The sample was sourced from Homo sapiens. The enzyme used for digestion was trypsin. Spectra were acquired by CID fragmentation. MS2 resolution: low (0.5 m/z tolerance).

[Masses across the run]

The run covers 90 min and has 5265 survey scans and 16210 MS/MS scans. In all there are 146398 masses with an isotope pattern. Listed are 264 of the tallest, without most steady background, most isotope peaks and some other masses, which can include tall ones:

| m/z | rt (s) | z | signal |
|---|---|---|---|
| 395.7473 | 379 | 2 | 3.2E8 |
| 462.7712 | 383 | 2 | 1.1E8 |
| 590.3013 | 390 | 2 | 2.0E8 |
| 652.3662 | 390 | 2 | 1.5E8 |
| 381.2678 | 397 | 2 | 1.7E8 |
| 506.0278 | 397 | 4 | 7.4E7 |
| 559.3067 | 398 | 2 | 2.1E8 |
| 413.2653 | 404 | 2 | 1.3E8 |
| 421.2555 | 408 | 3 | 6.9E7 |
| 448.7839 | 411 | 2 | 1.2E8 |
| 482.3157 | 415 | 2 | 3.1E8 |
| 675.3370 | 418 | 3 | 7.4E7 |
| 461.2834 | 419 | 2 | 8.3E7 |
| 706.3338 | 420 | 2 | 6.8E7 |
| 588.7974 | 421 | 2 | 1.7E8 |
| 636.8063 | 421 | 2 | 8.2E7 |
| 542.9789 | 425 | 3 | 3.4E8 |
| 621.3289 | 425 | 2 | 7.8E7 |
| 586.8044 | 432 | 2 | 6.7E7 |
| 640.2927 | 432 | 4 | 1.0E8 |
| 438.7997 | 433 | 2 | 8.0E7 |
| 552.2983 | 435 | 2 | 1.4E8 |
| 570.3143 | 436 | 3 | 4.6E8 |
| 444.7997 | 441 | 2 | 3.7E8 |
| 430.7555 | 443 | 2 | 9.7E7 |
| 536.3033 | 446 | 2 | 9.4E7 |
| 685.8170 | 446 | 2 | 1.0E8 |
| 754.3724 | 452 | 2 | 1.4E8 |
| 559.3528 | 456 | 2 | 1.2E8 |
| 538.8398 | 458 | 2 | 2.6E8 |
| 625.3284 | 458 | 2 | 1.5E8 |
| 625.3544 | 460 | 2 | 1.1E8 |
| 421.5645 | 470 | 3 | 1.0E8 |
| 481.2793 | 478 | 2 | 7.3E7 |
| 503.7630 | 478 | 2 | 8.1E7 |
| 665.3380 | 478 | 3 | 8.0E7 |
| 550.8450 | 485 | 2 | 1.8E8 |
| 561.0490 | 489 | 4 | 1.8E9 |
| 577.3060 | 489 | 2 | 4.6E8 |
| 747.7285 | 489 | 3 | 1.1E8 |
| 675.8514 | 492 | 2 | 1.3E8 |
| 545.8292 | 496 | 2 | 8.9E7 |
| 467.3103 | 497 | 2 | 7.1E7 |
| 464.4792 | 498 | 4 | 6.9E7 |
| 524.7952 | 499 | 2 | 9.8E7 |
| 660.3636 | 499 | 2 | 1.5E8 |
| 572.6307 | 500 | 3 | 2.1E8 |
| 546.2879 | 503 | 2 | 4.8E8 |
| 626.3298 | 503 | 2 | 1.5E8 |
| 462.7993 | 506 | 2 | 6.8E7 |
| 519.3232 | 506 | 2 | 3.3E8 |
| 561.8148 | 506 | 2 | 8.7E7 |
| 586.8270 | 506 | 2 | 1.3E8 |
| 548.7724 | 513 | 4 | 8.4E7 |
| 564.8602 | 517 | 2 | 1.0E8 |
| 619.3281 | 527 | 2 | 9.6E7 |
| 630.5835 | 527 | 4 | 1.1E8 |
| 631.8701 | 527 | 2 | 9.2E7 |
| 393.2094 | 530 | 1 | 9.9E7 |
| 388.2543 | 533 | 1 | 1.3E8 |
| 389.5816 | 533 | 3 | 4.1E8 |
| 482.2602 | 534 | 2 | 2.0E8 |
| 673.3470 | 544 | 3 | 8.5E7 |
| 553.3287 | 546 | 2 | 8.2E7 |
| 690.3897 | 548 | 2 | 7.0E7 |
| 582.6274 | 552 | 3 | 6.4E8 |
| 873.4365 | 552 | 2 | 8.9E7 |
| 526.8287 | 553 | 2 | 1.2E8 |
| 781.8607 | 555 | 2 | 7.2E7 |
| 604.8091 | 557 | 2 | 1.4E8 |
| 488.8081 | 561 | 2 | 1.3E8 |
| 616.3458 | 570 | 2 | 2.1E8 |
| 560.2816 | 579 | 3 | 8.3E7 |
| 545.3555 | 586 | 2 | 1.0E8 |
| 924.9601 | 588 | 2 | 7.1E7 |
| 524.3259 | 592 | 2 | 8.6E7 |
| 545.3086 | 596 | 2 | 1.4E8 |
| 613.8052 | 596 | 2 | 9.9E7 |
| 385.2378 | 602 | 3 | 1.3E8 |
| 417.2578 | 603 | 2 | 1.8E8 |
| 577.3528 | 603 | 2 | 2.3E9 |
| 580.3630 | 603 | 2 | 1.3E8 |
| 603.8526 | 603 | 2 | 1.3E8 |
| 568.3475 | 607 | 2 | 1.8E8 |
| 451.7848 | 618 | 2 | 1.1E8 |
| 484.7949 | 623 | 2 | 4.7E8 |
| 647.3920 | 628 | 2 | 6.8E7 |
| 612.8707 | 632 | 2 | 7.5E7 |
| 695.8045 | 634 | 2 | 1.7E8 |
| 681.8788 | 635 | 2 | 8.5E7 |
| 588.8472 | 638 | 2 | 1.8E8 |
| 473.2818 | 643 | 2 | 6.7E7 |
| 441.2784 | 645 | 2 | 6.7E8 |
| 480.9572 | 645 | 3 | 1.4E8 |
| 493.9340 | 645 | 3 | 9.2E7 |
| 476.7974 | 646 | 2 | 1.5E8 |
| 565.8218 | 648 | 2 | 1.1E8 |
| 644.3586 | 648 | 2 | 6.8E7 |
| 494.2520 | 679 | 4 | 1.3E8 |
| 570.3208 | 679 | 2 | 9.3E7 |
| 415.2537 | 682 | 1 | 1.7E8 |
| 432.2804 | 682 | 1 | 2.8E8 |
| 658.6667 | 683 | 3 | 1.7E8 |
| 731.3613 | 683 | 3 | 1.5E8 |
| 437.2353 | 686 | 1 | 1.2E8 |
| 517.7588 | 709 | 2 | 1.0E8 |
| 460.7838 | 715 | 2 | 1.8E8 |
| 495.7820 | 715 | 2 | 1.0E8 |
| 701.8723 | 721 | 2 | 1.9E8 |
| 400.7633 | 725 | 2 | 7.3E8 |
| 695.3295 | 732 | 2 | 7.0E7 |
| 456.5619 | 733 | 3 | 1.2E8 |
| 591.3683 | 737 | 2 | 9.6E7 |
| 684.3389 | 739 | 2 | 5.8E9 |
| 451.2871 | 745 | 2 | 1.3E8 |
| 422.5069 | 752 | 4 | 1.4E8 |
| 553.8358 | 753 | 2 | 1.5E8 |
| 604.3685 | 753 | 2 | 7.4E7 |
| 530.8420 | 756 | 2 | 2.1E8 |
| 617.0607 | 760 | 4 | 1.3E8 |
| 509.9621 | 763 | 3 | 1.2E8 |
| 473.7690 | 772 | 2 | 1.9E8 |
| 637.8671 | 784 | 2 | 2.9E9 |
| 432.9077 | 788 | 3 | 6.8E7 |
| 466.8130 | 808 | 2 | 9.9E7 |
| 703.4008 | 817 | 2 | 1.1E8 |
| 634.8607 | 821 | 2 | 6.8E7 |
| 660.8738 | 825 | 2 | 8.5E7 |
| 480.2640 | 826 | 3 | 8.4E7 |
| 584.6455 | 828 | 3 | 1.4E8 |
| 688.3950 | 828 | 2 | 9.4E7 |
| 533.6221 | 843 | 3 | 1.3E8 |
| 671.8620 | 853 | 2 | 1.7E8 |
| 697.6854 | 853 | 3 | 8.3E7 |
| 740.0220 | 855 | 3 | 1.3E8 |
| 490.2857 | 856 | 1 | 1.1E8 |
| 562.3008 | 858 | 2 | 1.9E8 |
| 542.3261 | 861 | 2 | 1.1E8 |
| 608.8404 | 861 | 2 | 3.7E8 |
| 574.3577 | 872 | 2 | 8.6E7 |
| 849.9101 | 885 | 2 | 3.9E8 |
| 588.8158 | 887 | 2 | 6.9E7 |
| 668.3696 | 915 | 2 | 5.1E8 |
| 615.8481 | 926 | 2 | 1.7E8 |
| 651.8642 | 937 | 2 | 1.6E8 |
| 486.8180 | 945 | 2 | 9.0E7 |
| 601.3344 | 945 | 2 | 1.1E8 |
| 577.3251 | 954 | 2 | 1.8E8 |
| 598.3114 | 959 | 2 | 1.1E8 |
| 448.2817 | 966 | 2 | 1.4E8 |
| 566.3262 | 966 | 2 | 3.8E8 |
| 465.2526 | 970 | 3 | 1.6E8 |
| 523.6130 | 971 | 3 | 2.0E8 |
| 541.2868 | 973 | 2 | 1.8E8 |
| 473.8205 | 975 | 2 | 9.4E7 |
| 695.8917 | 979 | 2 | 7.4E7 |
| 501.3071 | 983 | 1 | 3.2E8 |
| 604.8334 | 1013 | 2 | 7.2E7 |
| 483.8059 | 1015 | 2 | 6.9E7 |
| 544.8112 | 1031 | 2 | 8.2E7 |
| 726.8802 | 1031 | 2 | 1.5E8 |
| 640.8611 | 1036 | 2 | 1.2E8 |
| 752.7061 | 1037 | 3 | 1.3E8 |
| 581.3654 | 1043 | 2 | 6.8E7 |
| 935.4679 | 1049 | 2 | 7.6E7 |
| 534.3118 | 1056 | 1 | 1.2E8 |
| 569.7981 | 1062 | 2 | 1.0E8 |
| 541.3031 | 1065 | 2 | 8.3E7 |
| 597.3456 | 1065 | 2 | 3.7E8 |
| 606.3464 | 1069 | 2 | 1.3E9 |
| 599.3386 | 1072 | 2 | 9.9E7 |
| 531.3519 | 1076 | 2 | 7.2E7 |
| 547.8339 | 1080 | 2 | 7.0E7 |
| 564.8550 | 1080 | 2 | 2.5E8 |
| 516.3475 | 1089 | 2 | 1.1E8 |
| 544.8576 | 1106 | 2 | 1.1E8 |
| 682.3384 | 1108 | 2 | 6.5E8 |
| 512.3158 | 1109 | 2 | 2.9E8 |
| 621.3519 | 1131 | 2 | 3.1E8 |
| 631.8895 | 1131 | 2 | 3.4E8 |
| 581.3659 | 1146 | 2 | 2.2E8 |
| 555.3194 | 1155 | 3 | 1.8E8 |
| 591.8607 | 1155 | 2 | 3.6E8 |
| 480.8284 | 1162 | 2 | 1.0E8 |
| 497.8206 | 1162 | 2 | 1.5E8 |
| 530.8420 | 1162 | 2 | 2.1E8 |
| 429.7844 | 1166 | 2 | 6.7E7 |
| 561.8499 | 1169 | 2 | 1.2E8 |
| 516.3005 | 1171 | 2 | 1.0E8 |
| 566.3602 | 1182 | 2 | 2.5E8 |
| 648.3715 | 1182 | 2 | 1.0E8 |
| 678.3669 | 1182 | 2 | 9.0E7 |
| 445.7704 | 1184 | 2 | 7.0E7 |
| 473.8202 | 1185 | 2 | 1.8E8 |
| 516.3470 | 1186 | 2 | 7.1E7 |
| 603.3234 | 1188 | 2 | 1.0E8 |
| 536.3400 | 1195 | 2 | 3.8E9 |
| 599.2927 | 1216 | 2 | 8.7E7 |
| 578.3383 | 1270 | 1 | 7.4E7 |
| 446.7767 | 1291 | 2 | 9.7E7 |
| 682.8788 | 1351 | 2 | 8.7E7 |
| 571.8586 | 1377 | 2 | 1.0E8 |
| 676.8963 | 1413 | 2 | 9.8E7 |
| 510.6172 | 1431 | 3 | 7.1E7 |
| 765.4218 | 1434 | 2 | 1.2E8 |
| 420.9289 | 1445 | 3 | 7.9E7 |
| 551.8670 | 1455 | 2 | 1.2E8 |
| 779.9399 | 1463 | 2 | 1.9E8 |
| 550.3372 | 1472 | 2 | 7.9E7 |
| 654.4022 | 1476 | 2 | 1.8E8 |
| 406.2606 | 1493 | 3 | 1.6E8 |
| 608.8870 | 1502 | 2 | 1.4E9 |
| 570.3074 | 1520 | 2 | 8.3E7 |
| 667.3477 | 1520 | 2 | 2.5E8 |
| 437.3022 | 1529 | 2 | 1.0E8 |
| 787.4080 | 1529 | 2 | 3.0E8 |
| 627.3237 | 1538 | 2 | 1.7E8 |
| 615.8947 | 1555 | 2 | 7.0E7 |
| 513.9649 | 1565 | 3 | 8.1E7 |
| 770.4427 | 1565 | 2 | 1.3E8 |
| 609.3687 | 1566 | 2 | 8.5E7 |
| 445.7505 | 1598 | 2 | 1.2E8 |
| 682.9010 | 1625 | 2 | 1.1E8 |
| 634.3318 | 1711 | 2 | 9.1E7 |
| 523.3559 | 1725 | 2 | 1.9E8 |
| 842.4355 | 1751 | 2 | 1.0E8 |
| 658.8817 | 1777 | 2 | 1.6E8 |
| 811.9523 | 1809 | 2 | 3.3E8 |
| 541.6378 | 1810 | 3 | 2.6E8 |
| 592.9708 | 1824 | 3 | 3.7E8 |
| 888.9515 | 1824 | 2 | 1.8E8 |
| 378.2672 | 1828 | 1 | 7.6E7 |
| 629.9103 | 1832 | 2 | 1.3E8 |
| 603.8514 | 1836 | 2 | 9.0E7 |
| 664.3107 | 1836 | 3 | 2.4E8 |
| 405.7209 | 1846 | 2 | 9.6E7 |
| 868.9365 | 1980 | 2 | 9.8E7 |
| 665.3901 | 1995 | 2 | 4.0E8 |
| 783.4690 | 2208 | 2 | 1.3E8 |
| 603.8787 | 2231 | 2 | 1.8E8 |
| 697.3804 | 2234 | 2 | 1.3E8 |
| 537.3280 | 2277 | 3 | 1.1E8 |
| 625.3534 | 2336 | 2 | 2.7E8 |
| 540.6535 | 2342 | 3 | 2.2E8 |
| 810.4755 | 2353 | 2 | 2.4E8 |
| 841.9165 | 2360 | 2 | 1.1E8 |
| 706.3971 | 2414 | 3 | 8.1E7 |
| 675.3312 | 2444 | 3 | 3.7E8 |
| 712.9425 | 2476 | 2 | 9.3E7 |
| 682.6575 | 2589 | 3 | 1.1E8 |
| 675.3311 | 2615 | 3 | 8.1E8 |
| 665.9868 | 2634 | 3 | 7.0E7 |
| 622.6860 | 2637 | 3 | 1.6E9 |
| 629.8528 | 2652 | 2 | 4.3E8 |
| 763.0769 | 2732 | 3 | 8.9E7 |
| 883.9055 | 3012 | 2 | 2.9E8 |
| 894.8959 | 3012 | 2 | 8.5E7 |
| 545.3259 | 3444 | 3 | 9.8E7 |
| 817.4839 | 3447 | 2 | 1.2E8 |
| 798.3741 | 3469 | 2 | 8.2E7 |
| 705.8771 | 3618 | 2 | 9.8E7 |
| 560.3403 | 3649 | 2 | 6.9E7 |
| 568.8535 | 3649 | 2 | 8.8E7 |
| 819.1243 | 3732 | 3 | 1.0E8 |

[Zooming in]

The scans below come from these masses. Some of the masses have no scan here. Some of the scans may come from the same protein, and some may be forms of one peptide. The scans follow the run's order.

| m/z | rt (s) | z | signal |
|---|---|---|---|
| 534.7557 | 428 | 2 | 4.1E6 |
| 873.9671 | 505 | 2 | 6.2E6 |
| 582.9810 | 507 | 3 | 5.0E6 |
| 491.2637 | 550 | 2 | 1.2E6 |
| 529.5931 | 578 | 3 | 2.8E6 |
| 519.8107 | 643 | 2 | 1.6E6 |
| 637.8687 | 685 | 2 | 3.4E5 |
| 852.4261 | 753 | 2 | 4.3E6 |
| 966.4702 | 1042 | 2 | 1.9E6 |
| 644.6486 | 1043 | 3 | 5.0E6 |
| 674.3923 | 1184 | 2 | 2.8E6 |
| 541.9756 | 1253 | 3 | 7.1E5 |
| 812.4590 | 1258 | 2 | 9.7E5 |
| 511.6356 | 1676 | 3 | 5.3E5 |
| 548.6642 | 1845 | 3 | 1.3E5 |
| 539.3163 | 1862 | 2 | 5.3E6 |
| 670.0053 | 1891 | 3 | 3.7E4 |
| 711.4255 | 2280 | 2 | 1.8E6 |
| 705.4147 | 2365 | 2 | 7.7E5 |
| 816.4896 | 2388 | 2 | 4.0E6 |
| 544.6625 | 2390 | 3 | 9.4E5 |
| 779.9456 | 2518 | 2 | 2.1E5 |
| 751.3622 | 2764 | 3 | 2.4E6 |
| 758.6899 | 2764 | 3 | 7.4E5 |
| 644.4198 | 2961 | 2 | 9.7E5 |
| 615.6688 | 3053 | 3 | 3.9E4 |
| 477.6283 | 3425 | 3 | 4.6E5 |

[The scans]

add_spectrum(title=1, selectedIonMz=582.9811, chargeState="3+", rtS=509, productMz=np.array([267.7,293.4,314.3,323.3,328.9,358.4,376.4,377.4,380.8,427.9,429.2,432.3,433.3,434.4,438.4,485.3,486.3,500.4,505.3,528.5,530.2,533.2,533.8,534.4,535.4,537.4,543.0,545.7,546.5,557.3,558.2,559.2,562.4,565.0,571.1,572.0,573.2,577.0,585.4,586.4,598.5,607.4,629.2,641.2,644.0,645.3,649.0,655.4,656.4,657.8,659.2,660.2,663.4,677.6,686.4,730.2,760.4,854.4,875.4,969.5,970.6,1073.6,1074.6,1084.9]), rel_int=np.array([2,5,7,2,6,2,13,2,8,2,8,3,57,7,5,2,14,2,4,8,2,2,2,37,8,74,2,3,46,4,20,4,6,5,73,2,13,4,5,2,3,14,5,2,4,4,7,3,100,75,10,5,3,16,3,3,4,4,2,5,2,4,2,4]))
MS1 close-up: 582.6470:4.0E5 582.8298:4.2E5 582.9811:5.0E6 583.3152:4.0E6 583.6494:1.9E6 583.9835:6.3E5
Fragment annotation: y(1) = 376.4, y(1) 13C = 377.4, y(5)-H2O^2+ = 380.8, y(2) = 433.3, y(2) 13C = 434.4, b(2) = 486.3, y(3) = 534.4, y(3) 13C = 535.4, y(8)-H2O^2+ = 537.4, b(8)^2+ = 543.0, y(8)^2+ = 546.5, a(3) = 557.3, y(9)-NH3^2+ or y(9)-H2O^2+ = 573.2, b(3) = 585.4, b(3) 13C = 586.4, b(9)^2+ = 607.4, b(4) = 656.4, b(10)^2+ = 657.8, y(4) = 663.4, b(11)-H2O^2+ = 677.6, y(5)-H2O = 760.4, b(6) = 854.4, b(7) = 969.5, b(7) 13C = 970.6, y(8)-H2O = 1073.6, y(8)-H2O 13C = 1074.6
Rank 1: (+229.16)-QQVAPTDDETGK(+229.16) - very strong

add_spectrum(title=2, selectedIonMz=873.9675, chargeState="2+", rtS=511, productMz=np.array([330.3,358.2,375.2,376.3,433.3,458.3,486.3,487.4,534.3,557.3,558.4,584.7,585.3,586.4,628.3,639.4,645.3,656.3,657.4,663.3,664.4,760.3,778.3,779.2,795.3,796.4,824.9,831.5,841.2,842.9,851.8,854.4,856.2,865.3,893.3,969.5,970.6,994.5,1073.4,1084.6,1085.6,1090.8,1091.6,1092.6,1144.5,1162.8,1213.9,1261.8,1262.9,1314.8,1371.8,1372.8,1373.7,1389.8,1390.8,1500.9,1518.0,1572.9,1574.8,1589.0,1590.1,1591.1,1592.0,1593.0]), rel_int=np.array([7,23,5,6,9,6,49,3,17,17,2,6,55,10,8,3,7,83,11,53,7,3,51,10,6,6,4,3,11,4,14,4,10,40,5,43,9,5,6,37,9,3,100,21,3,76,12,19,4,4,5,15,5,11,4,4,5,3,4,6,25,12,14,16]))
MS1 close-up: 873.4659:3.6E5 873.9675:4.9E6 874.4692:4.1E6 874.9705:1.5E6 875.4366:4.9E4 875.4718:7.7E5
The same neutral mass as scan 1, in a different charge state and at about the same time. Shared peaks include that scan's b(3), b(4), b(6), b(7), y(1), y(2), y(3) and y(4).
Fragment annotation: a(1) = 330.3, b(1) = 358.2, y(1) = 376.3, y(2) = 433.3, a(2) = 458.3, b(2) = 486.3, b(2) 13C = 487.4, y(3) = 534.3, a(3) = 557.3, b(3) = 585.3, b(3) 13C = 586.4, a(4) = 628.3, b(4)-NH3 = 639.4, y(4)-H2O = 645.3, b(4) = 656.3, b(4) 13C = 657.4, y(4) = 663.3, y(4) 13C = 664.4, y(5)-H2O = 760.3, y(5) = 778.3, y(5) 13C = 779.2, b(6) = 854.4, p-H2O^2+ = 865.3, y(6) = 893.3, b(7) = 969.5, b(7) 13C = 970.6, y(7) = 994.5, y(8)-H2O = 1073.4, b(8) = 1084.6, b(8) 13C = 1085.6, y(8) = 1091.6, y(8) 13C = 1092.6, y(9)-H2O = 1144.5, y(9) = 1162.8, y(10) = 1261.8, y(10) 13C = 1262.9, b(10) = 1314.8, y(11)-NH3 = 1372.8, y(11)-NH3 13C = 1373.7, y(11) = 1389.8, y(11) 13C = 1390.8
Rank 1: (+229.16)-QQVAPTDDETGK(+229.16) - very strong

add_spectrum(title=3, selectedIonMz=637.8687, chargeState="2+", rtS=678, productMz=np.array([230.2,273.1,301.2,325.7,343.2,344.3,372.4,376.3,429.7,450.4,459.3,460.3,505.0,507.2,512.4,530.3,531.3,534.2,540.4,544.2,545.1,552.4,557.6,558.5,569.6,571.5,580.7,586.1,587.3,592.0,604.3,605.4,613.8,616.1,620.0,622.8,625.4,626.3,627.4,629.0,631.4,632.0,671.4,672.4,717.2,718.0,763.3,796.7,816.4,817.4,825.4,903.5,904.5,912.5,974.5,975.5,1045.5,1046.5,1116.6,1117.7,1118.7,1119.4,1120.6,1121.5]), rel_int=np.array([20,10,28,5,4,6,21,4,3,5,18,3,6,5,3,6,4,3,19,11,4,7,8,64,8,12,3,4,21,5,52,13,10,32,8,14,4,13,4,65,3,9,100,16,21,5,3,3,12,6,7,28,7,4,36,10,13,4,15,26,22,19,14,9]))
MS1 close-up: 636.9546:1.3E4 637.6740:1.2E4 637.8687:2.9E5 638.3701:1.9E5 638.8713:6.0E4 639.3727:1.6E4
Fragment annotation: a(1) = 273.1, b(1) = 301.2, a(2) = 344.3, b(2) = 372.4, y(4) = 450.4, b(3) = 459.3, b(3) 13C = 460.3, y(5) = 507.2, a(4) = 530.3, b(4)-H2O = 540.4, b(4) = 558.5, y(6)-NH3 = 587.3, y(6) = 604.3, y(6) 13C = 605.4, p-H2O^2+ = 629.0, b(5) = 671.4, b(5) 13C = 672.4, y(7) = 717.2, y(8) = 816.4, y(8) 13C = 817.4, b(7) = 825.4, y(9) = 903.5, y(9) 13C = 904.5, b(8) = 912.5, y(10) = 974.5, y(10) 13C = 975.5
Rank 1: (+229.16)-AASVIPGSTSR - very strong

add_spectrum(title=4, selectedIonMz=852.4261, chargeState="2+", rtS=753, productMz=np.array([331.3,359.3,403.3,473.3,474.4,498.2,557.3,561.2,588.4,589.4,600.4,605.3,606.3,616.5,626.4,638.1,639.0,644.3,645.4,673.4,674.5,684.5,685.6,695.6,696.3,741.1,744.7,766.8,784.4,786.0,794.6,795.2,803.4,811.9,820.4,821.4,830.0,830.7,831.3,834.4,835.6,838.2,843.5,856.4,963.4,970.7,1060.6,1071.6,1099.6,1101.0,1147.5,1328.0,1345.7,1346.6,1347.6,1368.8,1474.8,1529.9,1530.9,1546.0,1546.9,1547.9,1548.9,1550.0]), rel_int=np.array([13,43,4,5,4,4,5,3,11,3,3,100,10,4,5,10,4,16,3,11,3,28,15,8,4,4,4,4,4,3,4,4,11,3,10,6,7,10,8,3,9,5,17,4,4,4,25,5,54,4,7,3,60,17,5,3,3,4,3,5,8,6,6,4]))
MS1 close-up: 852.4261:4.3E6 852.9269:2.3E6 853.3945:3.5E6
Fragment annotation: a(1) = 331.3, b(1) = 359.3, b(3) = 557.3, y(5)-NH3 = 588.4, y(5)-NH3 13C = 589.4, y(5) = 605.3, y(5) 13C = 606.3, a(4) = 616.5, b(4)-H2O = 626.4, b(4) = 644.3, b(4) 13C = 645.4, y(13)^2+ = 673.4, y(8)-NH3 = 831.3, p-H2O^2+ = 843.5, b(6) = 856.4, y(9) = 963.4, b(8) = 970.7, y(10) = 1060.6, a(9) = 1071.6, b(9) = 1099.6, y(11) = 1147.5, y(13) = 1345.7, y(13) 13C = 1346.6, b(13) = 1529.9, b(13) 13C = 1530.9
Rank 1: (+229.16)-EPTSPDGGEPGYIR - very strong

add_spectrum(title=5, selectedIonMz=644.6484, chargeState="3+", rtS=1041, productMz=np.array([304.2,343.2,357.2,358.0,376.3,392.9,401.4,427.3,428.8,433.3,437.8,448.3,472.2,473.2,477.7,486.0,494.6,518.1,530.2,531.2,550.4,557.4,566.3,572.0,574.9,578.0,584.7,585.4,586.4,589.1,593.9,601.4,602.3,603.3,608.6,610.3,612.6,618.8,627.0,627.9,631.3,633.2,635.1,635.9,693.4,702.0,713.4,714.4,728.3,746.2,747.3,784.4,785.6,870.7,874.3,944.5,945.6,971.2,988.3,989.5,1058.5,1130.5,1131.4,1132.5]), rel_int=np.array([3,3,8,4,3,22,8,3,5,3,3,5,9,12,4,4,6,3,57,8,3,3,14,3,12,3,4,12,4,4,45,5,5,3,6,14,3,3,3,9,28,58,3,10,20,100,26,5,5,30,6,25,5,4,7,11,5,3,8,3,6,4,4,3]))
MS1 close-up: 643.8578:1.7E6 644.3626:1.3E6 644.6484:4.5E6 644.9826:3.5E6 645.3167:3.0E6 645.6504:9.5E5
Fragment annotation: y(2) = 304.2, b(1) = 343.2, b(5)^2+ = 392.9, y(3) = 433.3, y(7)^2+ = 437.8, b(2) = 472.2, y(4) = 530.2, y(4) 13C = 531.2, y(9)^2+ = 574.9, b(3) = 585.4, b(3) 13C = 586.4, b(8)^2+ = 593.9, y(10)^2+ = 610.3, y(5) = 631.3, b(10)^2+ = 702.0, b(4) = 713.4, b(4) 13C = 714.4, y(6)-H2O = 728.3, y(6) = 746.2, y(6) 13C = 747.3, b(5) = 784.4, b(5) 13C = 785.6, y(7) = 874.3, b(6) = 944.5, b(6) 13C = 945.6, y(8) = 988.3, y(8) 13C = 989.5, b(7) = 1058.5, y(9)-NH3 = 1131.4, y(9)-NH3 13C = 1132.5
Rank 1: (+229.16)-IELQAC(+57.02)NQDTPEER - very strong

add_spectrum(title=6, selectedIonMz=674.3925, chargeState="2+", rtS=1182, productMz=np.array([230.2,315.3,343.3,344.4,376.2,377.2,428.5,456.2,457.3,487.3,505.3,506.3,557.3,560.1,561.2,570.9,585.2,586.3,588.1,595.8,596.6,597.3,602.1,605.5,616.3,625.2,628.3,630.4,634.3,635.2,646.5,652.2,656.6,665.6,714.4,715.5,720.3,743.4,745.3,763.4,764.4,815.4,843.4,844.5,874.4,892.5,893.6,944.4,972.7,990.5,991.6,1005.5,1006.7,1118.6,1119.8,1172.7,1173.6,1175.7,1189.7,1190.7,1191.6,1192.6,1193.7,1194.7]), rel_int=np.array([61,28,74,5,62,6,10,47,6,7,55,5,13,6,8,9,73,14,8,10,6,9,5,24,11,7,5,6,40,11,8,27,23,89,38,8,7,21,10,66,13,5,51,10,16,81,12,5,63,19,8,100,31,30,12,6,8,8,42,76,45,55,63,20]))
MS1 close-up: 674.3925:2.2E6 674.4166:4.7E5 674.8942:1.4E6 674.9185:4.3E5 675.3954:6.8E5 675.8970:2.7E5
Fragment annotation: a(1) = 315.3, b(1) = 343.3, y(1) = 376.2, y(1) 13C = 377.2, b(2) = 456.2, b(2) 13C = 457.3, y(2)-H2O = 487.3, y(2) = 505.3, y(2) 13C = 506.3, a(3) = 557.3, b(3) = 585.2, b(3) 13C = 586.3, y(3)-H2O = 616.3, y(3) = 634.3, y(3) 13C = 635.2, p-H2O^2+ = 665.6, b(4) = 714.4, b(4) 13C = 715.5, y(4)-H2O = 745.3, y(4) = 763.4, y(4) 13C = 764.4, a(5) = 815.4, b(5) = 843.4, b(5) 13C = 844.5, y(5)-H2O = 874.4, y(5) = 892.5, y(5) 13C = 893.6, a(6) = 944.4, y(6) = 1005.5, y(6) 13C = 1006.7
Rank 1: (+229.16)-LLEEEEK(+229.16) - very strong

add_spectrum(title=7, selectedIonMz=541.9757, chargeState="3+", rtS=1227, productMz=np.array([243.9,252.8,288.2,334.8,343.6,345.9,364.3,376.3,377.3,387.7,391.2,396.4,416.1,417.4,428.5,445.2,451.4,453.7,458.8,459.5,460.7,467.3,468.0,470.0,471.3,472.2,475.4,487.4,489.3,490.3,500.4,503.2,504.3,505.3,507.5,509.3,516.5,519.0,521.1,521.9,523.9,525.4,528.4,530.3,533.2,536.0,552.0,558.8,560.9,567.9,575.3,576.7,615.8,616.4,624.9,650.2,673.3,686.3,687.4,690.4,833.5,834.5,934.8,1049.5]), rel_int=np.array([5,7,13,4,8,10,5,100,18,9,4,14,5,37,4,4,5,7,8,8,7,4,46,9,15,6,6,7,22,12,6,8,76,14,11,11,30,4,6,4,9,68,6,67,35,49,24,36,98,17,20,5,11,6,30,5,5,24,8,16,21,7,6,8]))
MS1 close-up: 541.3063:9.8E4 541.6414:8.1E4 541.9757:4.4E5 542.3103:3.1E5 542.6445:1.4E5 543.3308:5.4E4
Fragment annotation: y(2)^2+ = 252.8, y(3)^2+ = 288.2, y(4)^2+ = 345.9, y(1) = 376.3, y(1) 13C = 377.3, y(5)-NH3^2+ or y(5)-H2O^2+ = 387.7, y(5)^2+ = 396.4, b(5)^2+ = 417.4, b(6)-H2O^2+ = 458.8, b(6)^2+ = 468.0, y(6)^2+ = 470.0, b(2) = 471.3, b(2) 13C = 472.2, y(2)-NH3 = 487.4, y(2) = 504.3, y(2) 13C = 505.3, b(7)-H2O^2+ = 516.5, b(7)^2+ = 525.4, a(3) = 530.3, p-H2O^3+ = 536.0, b(8)-H2O^2+ = 552.0, b(8)^2+ = 560.9, y(3) = 575.3, b(9)-H2O^2+ = 615.8, b(9)^2+ = 624.9, y(4)-NH3 = 673.3, b(4) = 686.3, b(4) 13C = 687.4, y(4) = 690.4, b(5) = 833.5, b(5) 13C = 834.5, b(7) = 1049.5
Rank 1: (+229.16)-IQSQFTDAQK(+229.16) - very strong

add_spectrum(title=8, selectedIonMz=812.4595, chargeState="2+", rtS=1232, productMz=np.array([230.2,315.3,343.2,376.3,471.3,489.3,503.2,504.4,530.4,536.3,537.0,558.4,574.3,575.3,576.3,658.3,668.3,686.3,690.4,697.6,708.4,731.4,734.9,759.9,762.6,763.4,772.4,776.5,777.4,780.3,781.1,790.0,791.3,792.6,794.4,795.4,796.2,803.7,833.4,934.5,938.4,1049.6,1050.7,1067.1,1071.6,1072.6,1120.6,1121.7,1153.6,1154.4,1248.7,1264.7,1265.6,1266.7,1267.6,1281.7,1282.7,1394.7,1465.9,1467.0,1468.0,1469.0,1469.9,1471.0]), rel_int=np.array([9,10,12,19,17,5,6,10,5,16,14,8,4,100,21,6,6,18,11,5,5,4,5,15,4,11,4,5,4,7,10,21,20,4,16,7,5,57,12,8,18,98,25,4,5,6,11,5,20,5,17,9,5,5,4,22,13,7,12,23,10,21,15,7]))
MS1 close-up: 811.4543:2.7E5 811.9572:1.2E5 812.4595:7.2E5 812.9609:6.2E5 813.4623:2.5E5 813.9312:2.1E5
Same neutral mass as scan 7, in a different charge state and at about the same time. Shared peaks include that scan's b(2), b(4), b(5), b(7), y(1), y(2), y(3) and y(4).
Fragment annotation: a(1) = 315.3, b(1) = 343.2, y(1) = 376.3, b(2) = 471.3, y(2) = 504.4, a(3) = 530.4, y(3) = 575.3, y(3) 13C = 576.3, a(4) = 658.3, b(4)-H2O = 668.3, b(4) = 686.3, y(4) = 690.4, y(5) = 791.3, p-H2O^2+ = 803.7, b(5) = 833.4, b(6) = 934.5, y(6) = 938.4, b(7) = 1049.6, b(7) 13C = 1050.7, b(8) = 1120.6, b(8) 13C = 1121.7, y(8) = 1153.6, y(8) 13C = 1154.4, b(9) = 1248.7, y(9)-NH3 = 1264.7, y(9)-NH3 13C = 1265.6, y(9) = 1281.7, y(9) 13C = 1282.7
Rank 1: (+229.16)-IQSQFTDAQK(+229.16) - very strong

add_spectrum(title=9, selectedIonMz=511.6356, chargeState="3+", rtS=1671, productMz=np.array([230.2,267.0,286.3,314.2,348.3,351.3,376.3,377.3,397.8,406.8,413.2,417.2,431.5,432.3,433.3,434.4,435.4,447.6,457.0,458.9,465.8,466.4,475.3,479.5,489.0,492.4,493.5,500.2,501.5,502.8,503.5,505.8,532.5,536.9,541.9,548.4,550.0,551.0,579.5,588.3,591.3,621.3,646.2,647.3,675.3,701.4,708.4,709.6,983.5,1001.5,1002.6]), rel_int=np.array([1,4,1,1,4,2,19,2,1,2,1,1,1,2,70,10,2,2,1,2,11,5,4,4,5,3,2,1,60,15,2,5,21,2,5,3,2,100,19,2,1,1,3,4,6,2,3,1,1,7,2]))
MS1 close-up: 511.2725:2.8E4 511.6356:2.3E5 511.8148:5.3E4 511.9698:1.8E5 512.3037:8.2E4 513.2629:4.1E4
Fragment annotation: y(1) = 376.3, y(1) 13C = 377.3, y(2) = 433.3, y(2) 13C = 434.4, b(7)^2+ = 465.8, b(8)-H2O^2+ = 492.4, b(8)^2+ = 501.5, p-H2O^3+ = 505.8, y(3) = 532.5, b(9)-H2O^2+ = 541.9, b(9)^2+ = 551.0, b(10)^2+ = 579.5, b(8) = 1001.5, b(8) 13C = 1002.6
Rank 1: (+229.16)-C(+57.02)VLVGDGAVGK(+229.16) - very strong

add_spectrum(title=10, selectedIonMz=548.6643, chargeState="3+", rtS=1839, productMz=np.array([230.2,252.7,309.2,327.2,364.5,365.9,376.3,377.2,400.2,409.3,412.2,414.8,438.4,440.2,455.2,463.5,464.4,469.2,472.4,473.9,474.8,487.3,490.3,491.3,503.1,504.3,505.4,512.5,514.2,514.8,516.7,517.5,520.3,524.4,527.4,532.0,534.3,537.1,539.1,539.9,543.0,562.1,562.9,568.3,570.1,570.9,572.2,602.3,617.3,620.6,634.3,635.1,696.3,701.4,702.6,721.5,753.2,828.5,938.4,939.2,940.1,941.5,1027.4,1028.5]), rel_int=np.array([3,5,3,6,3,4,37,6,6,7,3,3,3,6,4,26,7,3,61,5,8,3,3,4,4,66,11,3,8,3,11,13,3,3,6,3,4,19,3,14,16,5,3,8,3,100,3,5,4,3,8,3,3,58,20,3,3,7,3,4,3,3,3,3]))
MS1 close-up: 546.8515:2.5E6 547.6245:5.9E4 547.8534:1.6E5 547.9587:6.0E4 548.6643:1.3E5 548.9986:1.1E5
Fragment annotation: y(1) = 376.3, y(1) 13C = 377.2, y(6)-H2O^2+ = 463.5, y(6)^2+ = 472.4, y(2) = 504.3, y(2) 13C = 505.4, b(8)^2+ = 514.2, a(3) = 517.5, p-H2O^3+ = 543.0, b(9)^2+ = 570.9, b(4) = 602.3, y(3) = 617.3, b(5) = 701.4, b(5) 13C = 702.6, b(8) = 1027.4
Rank 1: (+229.16)-TITGVPDNIQK(+229.16) - very strong

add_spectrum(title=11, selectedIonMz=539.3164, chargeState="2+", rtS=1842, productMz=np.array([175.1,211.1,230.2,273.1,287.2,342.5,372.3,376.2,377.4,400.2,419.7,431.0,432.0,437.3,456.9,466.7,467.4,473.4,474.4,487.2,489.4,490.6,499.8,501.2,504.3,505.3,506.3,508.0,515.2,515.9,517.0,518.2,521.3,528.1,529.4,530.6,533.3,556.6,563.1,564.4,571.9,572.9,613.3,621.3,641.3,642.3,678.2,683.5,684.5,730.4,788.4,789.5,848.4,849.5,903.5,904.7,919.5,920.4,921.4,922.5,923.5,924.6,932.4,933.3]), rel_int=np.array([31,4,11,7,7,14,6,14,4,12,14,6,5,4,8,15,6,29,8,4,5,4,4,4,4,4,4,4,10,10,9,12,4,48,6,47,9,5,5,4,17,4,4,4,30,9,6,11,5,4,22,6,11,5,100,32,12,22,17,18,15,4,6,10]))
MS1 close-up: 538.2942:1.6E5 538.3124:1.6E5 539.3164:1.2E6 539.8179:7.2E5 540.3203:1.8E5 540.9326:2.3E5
Fragment annotation: y(1) = 175.1, y(2)-NH3 = 273.1, b(1) = 287.2, a(2) = 372.3, b(2) = 400.2, y(3) = 437.3, b(3) = 528.1, p-H2O^2+ = 530.6, y(4)-NH3 = 533.3, b(4) = 641.3, b(4) 13C = 642.3, b(5) = 788.4, b(5) 13C = 789.5, b(6) = 903.5, b(6) 13C = 904.7
Rank 1: (+229.16)-GIQLFDR - strong

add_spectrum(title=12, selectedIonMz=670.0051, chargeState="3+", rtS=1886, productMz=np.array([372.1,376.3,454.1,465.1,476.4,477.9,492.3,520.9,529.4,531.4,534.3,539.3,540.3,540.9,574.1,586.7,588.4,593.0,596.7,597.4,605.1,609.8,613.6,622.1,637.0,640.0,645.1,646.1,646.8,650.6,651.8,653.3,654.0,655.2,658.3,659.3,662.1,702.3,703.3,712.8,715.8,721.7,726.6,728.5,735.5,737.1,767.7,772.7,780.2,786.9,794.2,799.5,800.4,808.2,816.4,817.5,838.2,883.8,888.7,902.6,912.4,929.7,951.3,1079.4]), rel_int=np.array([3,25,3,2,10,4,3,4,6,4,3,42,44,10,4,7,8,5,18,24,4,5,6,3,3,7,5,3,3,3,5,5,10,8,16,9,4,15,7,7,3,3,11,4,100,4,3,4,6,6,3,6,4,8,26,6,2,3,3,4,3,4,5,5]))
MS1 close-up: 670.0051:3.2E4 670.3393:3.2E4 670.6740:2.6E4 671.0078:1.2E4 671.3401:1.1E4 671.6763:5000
Fragment annotation: y(1) = 376.3, b(6)^2+ = 476.4, b(2) = 492.3, y(6)^2+ = 529.4, y(2) = 539.3, b(7)^2+ = 540.3, b(8)^2+ = 596.7, b(9)^2+ = 654.0, y(3) = 702.3, y(3) 13C = 703.3, b(10)-H2O^2+ = 726.6, b(10)^2+ = 735.5, b(4) = 780.2, y(4) = 816.4, y(4) 13C = 817.5, b(6) = 951.3, b(7) = 1079.4
Rank 1: (+229.16)-DFC(+57.02)QGNQLNYYK(+229.16) - very strong

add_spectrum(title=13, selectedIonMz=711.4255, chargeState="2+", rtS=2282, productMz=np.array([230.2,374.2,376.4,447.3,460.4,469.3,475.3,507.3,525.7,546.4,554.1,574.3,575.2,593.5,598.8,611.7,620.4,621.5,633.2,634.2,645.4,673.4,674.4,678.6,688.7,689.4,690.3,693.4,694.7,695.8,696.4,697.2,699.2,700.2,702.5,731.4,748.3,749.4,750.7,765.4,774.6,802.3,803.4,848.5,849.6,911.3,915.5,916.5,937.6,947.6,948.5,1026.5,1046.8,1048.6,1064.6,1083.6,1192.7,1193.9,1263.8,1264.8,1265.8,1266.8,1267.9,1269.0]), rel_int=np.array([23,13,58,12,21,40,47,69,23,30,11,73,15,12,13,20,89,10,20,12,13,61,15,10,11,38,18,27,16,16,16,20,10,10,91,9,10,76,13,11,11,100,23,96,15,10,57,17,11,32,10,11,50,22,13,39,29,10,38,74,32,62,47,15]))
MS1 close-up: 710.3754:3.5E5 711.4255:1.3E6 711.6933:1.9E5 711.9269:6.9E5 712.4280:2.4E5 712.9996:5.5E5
Fragment annotation: b(2) = 374.2, y(1) = 376.4, a(3) = 447.3, b(3) = 475.3, y(2) = 507.3, a(4) = 546.4, b(4) = 574.3, b(4) 13C = 575.2, y(3) = 620.4, y(3) 13C = 621.5, a(5) = 645.4, b(5) = 673.4, b(5) 13C = 674.4, p-H2O^2+ = 702.5, y(4) = 749.4, b(6) = 802.3, b(6) 13C = 803.4, y(5) = 848.5, y(5) 13C = 849.6, b(7) = 915.5, b(7) 13C = 916.5, y(6) = 947.6, y(6) 13C = 948.5, y(7) = 1048.6
Rank 1: (+229.16)-GSTVVELMK(+229.16) - very strong

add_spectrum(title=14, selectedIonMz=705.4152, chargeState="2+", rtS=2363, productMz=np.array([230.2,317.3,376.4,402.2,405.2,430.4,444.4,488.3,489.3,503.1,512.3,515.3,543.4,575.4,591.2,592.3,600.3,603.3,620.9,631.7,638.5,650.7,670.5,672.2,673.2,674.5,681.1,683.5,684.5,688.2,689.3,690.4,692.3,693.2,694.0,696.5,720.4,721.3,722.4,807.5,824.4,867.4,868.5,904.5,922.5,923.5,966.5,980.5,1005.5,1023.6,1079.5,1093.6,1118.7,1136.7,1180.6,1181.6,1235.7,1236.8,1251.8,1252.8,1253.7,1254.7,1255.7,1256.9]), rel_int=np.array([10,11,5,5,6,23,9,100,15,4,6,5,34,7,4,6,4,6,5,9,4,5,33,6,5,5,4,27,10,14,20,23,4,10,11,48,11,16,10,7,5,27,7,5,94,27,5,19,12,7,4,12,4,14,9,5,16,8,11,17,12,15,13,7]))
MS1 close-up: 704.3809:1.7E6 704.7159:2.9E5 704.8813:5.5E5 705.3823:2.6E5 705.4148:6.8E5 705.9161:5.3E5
Fragment annotation: b(1) = 317.3, a(2) = 402.2, b(2) = 430.4, y(4) = 488.3, y(4) 13C = 489.3, a(3) = 515.3, b(3) = 543.4, y(5) = 603.3, p-H2O^2+ = 696.5, b(5) = 807.5, y(7) = 867.4, y(7) 13C = 868.5, b(6)-H2O = 904.5, b(6) = 922.5, b(6) 13C = 923.5, y(8) = 980.5, b(7)-H2O = 1005.5, b(7) = 1023.6, y(9) = 1093.6, b(8)-H2O = 1118.7, b(8) = 1136.7, b(9) = 1235.7, b(9) 13C = 1236.8
Rank 1: (+229.16)-SLIYTDTLVR - very strong

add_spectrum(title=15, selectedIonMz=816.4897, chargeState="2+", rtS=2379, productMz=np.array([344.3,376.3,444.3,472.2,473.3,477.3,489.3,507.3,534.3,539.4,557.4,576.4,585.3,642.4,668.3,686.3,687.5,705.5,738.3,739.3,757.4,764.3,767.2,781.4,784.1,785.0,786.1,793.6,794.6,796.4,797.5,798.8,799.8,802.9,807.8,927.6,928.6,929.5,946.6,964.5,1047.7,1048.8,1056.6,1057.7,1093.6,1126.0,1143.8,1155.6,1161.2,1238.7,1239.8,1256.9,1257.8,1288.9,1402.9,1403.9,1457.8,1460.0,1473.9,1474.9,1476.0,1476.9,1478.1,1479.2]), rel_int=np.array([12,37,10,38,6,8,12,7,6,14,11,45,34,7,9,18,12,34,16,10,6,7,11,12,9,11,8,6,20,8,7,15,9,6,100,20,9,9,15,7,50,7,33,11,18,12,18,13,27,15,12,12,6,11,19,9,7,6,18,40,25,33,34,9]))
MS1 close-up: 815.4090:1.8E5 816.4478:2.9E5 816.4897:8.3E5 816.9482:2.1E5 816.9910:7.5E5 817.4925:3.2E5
Fragment annotation: b(1) = 344.3, y(1) = 376.3, a(2) = 444.3, b(2) = 472.2, b(2) 13C = 473.3, y(2) = 489.3, a(3) = 557.4, y(3) = 576.4, b(3) = 585.3, b(4)-H2O = 668.3, b(4) = 686.3, y(4) = 705.5, b(5)-H2O = 796.4, p-H2O^2+ = 807.8, b(6) = 927.6, b(6) 13C = 928.6, y(6) = 946.6, y(7) = 1047.7, y(7) 13C = 1048.8, b(7) = 1056.6, b(7) 13C = 1057.7, b(8) or y(8)-NH3 = 1143.8, b(9)-H2O = 1238.7, b(9)-H2O 13C = 1239.8, b(9) = 1256.9, b(9) 13C = 1257.8, y(9) = 1288.9
Rank 1: (+229.16)-NQITQLESLK(+229.16) - very strong

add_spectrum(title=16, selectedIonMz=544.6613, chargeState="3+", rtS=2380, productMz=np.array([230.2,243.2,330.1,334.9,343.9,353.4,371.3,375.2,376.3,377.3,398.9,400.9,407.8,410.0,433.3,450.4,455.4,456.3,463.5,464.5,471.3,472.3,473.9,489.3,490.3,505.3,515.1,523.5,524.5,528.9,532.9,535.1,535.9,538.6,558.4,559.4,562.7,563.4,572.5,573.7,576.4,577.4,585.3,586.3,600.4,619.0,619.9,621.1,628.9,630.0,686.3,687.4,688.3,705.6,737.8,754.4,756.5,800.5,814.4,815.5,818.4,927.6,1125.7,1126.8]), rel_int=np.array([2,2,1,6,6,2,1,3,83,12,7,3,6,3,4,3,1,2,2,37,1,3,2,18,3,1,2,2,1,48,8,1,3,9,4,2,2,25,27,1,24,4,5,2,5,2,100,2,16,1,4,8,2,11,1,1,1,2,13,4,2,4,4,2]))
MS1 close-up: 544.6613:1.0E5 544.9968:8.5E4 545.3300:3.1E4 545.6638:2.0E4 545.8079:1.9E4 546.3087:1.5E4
The same neutral mass as scan 15, in a different charge state and at about the same time. Shared peaks include that scan's b(3), b(4), b(6), y(1), y(2), y(3) and y(4).
Fragment annotation: y(4)^2+ = 353.4, y(1) = 376.3, y(1) 13C = 377.3, b(5)-H2O^2+ = 398.9, y(5)-H2O^2+ = 400.9, b(5)^2+ = 407.8, y(5)^2+ = 410.0, b(6)^2+ = 464.5, y(6)^2+ = 473.9, y(2) = 489.3, y(2) 13C = 490.3, b(7)^2+ = 528.9, p-H2O^3+ = 538.6, y(3)-H2O = 558.4, y(3)-H2O 13C = 559.4, b(8)-H2O^2+ = 563.4, b(8)^2+ = 572.5, y(3) = 576.4, y(3) 13C = 577.4, b(3) = 585.3, b(3) 13C = 586.3, b(9)-H2O^2+ = 619.9, b(9)^2+ = 628.9, b(4) = 686.3, y(4)-H2O = 687.4, y(4)-H2O 13C = 688.3, y(4) = 705.6, b(5) = 814.4, b(5) 13C = 815.5, b(6) = 927.6
Rank 1: (+229.16)-NQITQLESLK(+229.16) - very strong

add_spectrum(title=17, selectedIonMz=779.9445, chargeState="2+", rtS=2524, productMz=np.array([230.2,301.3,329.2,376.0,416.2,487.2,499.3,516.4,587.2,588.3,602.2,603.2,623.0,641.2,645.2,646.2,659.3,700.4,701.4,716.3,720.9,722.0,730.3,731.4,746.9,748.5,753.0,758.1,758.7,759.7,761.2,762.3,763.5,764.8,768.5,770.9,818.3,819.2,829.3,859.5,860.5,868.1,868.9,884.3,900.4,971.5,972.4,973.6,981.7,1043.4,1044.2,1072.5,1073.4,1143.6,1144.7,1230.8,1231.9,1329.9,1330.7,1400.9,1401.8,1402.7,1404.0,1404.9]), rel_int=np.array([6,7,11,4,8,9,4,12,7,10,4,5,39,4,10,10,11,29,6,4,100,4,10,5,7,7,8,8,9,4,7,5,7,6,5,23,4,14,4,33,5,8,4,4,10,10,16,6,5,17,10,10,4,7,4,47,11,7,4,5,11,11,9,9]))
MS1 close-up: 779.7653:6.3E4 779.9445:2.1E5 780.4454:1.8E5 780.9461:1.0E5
Fragment annotation: a(1) = 301.3, b(1) = 329.2, b(2) = 416.2, b(3) = 487.2, y(4)-NH3 = 499.3, y(4) = 516.4, y(5) = 587.2, b(4) = 588.3, b(5)-H2O = 641.2, b(5) = 659.3, y(6) = 700.4, y(6) 13C = 701.4, b(6) = 730.3, b(6) 13C = 731.4, p-H2O^2+ = 770.9, y(7) = 829.3, b(7) = 859.5, b(7) 13C = 860.5, y(8) = 900.4, y(9) = 971.5, b(8) = 972.4, b(9) = 1043.4, y(10) = 1072.5, y(10) 13C = 1073.4, y(11) = 1143.6, y(11) 13C = 1144.7, y(12) = 1230.8, y(12) 13C = 1231.9
Rank 1: (+229.16)-VSATAAELAPFPR - very strong

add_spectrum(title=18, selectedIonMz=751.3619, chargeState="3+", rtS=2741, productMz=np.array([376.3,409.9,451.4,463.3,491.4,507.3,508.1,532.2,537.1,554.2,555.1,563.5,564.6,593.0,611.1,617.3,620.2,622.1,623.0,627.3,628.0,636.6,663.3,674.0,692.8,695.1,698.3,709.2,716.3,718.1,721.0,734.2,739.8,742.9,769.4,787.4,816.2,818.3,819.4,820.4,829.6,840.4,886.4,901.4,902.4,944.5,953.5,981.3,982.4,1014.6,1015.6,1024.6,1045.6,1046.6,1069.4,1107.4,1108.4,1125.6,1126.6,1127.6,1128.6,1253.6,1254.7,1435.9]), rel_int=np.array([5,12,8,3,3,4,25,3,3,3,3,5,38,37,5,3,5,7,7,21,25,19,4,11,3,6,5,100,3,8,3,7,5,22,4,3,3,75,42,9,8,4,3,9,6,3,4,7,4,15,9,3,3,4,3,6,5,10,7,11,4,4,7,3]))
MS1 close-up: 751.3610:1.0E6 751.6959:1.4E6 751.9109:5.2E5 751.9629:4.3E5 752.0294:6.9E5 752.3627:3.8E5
Fragment annotation: y(7)^2+ = 409.9, b(6)^2+ = 451.4, y(4) = 507.3, b(7)^2+ = 508.1, y(10)^2+ = 563.5, b(8)^2+ = 564.6, b(9)^2+ = 593.0, y(5) = 622.1, b(10)-H2O^2+ = 627.3, b(10)^2+ = 636.6, b(11)-H2O^2+ = 709.2, y(14)^2+ = 769.4, y(7) = 818.3, y(7) 13C = 819.4, b(6) = 901.4, b(6) 13C = 902.4, y(8) = 981.3, y(8) 13C = 982.4, b(7) = 1014.6, b(7) 13C = 1015.6, y(10) = 1125.6, y(10) 13C = 1126.6, b(8) = 1127.6, b(8) 13C = 1128.6, b(10)-H2O = 1253.6
Rank 1: (+229.16)-LDQEDALLGSYPVDDGC(+57.02)R - very strong

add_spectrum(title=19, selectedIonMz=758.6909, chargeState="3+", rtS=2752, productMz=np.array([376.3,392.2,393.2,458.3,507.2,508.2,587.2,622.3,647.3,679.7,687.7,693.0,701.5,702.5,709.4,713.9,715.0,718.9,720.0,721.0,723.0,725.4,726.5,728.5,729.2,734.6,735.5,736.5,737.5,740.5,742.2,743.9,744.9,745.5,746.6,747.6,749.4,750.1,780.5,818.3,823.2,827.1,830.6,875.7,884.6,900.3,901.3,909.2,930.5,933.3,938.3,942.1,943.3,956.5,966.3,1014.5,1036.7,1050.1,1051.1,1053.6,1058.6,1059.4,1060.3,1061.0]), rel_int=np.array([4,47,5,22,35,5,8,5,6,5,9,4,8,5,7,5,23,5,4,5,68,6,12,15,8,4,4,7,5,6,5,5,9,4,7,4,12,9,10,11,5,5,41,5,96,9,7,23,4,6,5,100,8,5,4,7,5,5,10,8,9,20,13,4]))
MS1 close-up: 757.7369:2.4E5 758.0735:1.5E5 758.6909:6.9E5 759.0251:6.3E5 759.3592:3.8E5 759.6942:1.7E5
Fragment annotation: no assignments
Rank 1: unknown

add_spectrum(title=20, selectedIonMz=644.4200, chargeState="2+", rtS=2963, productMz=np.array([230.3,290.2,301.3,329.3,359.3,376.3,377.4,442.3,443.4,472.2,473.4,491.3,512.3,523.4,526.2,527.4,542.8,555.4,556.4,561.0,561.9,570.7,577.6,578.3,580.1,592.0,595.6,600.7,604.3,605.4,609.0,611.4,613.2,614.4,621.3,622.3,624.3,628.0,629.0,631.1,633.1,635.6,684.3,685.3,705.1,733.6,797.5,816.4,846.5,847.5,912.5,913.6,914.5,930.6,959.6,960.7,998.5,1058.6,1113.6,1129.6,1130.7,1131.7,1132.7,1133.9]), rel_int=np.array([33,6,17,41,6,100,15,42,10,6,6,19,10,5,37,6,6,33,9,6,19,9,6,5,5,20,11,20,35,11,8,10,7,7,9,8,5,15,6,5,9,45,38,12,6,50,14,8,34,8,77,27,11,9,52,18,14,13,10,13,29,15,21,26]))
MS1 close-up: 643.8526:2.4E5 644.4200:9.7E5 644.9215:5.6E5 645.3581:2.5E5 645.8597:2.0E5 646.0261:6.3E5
Fragment annotation: a(1) = 301.3, b(1) = 329.3, y(1)-NH3 = 359.3, y(1) = 376.3, y(1) 13C = 377.4, b(2) = 442.3, b(2) 13C = 443.4, y(2) = 491.3, b(3) = 555.4, b(3) 13C = 556.4, y(3) = 604.3, y(3) 13C = 605.4, p-H2O^2+ = 635.6, b(4) = 684.3, b(4) 13C = 685.3, b(5) = 797.5, y(5) = 846.5, y(5) 13C = 847.5, b(6) = 912.5, b(6) 13C = 913.6, y(6) = 959.6, y(6) 13C = 960.7
Rank 1: (+229.16)-VLIELDK(+229.16) - very strong

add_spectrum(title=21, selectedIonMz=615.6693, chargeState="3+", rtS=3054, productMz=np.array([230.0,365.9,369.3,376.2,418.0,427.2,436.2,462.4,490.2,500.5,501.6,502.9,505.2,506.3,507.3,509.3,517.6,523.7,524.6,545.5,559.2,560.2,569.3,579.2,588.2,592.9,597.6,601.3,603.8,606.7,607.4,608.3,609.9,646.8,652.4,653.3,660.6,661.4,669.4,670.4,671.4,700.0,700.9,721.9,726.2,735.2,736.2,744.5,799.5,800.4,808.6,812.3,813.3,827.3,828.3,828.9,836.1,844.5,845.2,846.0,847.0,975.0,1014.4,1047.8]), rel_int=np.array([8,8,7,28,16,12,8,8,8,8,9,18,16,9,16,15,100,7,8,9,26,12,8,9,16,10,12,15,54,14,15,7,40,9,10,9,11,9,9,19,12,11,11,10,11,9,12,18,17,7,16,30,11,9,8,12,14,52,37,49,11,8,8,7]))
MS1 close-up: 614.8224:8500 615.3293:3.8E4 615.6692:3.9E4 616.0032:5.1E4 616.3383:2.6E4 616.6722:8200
Fragment annotation: no assignments
Rank 1: unknown

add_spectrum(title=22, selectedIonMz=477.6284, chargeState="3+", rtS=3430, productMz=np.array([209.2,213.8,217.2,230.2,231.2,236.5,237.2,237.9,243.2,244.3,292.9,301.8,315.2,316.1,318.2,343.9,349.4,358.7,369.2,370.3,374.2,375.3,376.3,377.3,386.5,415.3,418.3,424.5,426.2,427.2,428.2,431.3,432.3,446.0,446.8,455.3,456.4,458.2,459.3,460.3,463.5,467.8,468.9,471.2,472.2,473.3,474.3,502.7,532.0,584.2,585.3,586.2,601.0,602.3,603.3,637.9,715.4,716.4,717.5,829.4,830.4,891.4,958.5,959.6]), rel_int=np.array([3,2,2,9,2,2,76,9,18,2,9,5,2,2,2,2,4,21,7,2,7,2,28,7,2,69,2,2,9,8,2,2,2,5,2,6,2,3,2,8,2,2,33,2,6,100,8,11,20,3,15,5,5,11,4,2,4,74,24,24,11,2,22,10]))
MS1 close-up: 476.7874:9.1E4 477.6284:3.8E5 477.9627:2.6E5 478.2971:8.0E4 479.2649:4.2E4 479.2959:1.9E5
Fragment annotation: y(2)^2+ = 237.2, y(3)^2+ = 301.8, y(1) = 376.3, y(1) 13C = 377.3, b(5)^2+ = 415.3, y(2)-H2O = 455.3, y(2)-H2O 13C = 456.4, b(2) = 472.2, y(2) = 473.3, y(2) 13C = 474.3, b(3) = 585.3, b(3) 13C = 586.2, y(3) = 602.3, y(3) 13C = 603.3, y(4) = 715.4, b(4) = 716.4, b(4) 13C = 717.5, b(5) or y(5)-NH3 = 829.4, b(6) = 958.5
Rank 1: (+229.16)-LEIMLEPK(+229.16) - very strong

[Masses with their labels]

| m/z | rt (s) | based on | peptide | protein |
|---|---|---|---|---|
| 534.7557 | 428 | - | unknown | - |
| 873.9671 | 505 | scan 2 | (+229.16)-QQVAPTDDETGK(+229.16) | SPTAN1 |
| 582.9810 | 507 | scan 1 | (+229.16)-QQVAPTDDETGK(+229.16) | SPTAN1 |
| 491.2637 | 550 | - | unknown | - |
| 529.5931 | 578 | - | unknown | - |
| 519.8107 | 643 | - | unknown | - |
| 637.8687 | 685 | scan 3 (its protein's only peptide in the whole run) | (+229.16)-AASVIPGSTSR | CAMKK1 (rests on one peptide) |
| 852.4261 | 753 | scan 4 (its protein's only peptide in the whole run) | (+229.16)-EPTSPDGGEPGYIR | ABCA3 (rests on one peptide) |
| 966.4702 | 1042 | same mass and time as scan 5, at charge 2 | (+229.16)-IELQAC(+57.02)NQDTPEER | INSR |
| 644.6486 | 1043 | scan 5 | (+229.16)-IELQAC(+57.02)NQDTPEER | INSR |
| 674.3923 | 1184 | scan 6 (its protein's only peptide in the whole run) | (+229.16)-LLEEEEK(+229.16) | SPECC1 (or a close relative) (rests on one peptide) |
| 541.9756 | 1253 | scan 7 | (+229.16)-IQSQFTDAQK(+229.16) | DSP |
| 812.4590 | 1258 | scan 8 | (+229.16)-IQSQFTDAQK(+229.16) | DSP |
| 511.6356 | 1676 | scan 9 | (+229.16)-C(+57.02)VLVGDGAVGK(+229.16) | RHOU (or a close relative) |
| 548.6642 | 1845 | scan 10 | (+229.16)-TITGVPDNIQK(+229.16) | NHSL1 |
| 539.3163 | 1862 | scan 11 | (+229.16)-GIQLFDR | SLC4A7 (or a close relative) |
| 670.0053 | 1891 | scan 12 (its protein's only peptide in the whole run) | (+229.16)-DFC(+57.02)QGNQLNYYK(+229.16) | DICER1 (rests on one peptide) |
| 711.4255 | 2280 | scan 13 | (+229.16)-GSTVVELMK(+229.16) | GRIP1 |
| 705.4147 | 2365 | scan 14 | (+229.16)-SLIYTDTLVR | NHSL1 |
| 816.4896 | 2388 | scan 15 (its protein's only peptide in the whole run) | (+229.16)-NQITQLESLK(+229.16) | CEP55 (rests on one peptide) |
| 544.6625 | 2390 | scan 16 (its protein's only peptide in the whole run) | (+229.16)-NQITQLESLK(+229.16) | CEP55 (rests on one peptide) |
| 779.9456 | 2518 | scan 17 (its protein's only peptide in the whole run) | (+229.16)-VSATAAELAPFPR | HOXA10 (rests on one peptide) |
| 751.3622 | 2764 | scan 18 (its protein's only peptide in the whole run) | (+229.16)-LDQEDALLGSYPVDDGC(+57.02)R | TBCB (rests on one peptide) |
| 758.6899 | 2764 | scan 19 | unknown | - |
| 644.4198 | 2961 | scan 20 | (+229.16)-VLIELDK(+229.16) | RHOU |
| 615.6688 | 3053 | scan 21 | unknown | - |
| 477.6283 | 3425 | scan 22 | (+229.16)-LEIMLEPK(+229.16) | SLC6A15 |

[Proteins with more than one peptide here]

- Scans 9 and 20: 2 peptides of Rho-related GTP-binding protein RhoU (RHOU, Q7L0Q8). These scans cover residues 52-62 and 171-177 of its 258 residues. 1 of the peptides could also come from a close relative.
- Scans 10 and 14: 2 peptides of Isoform 2 of NHS-like protein 1 (NHSL1, Q5SYE7-2). These scans cover residues 190-199 and 209-219 of its 1606 residues.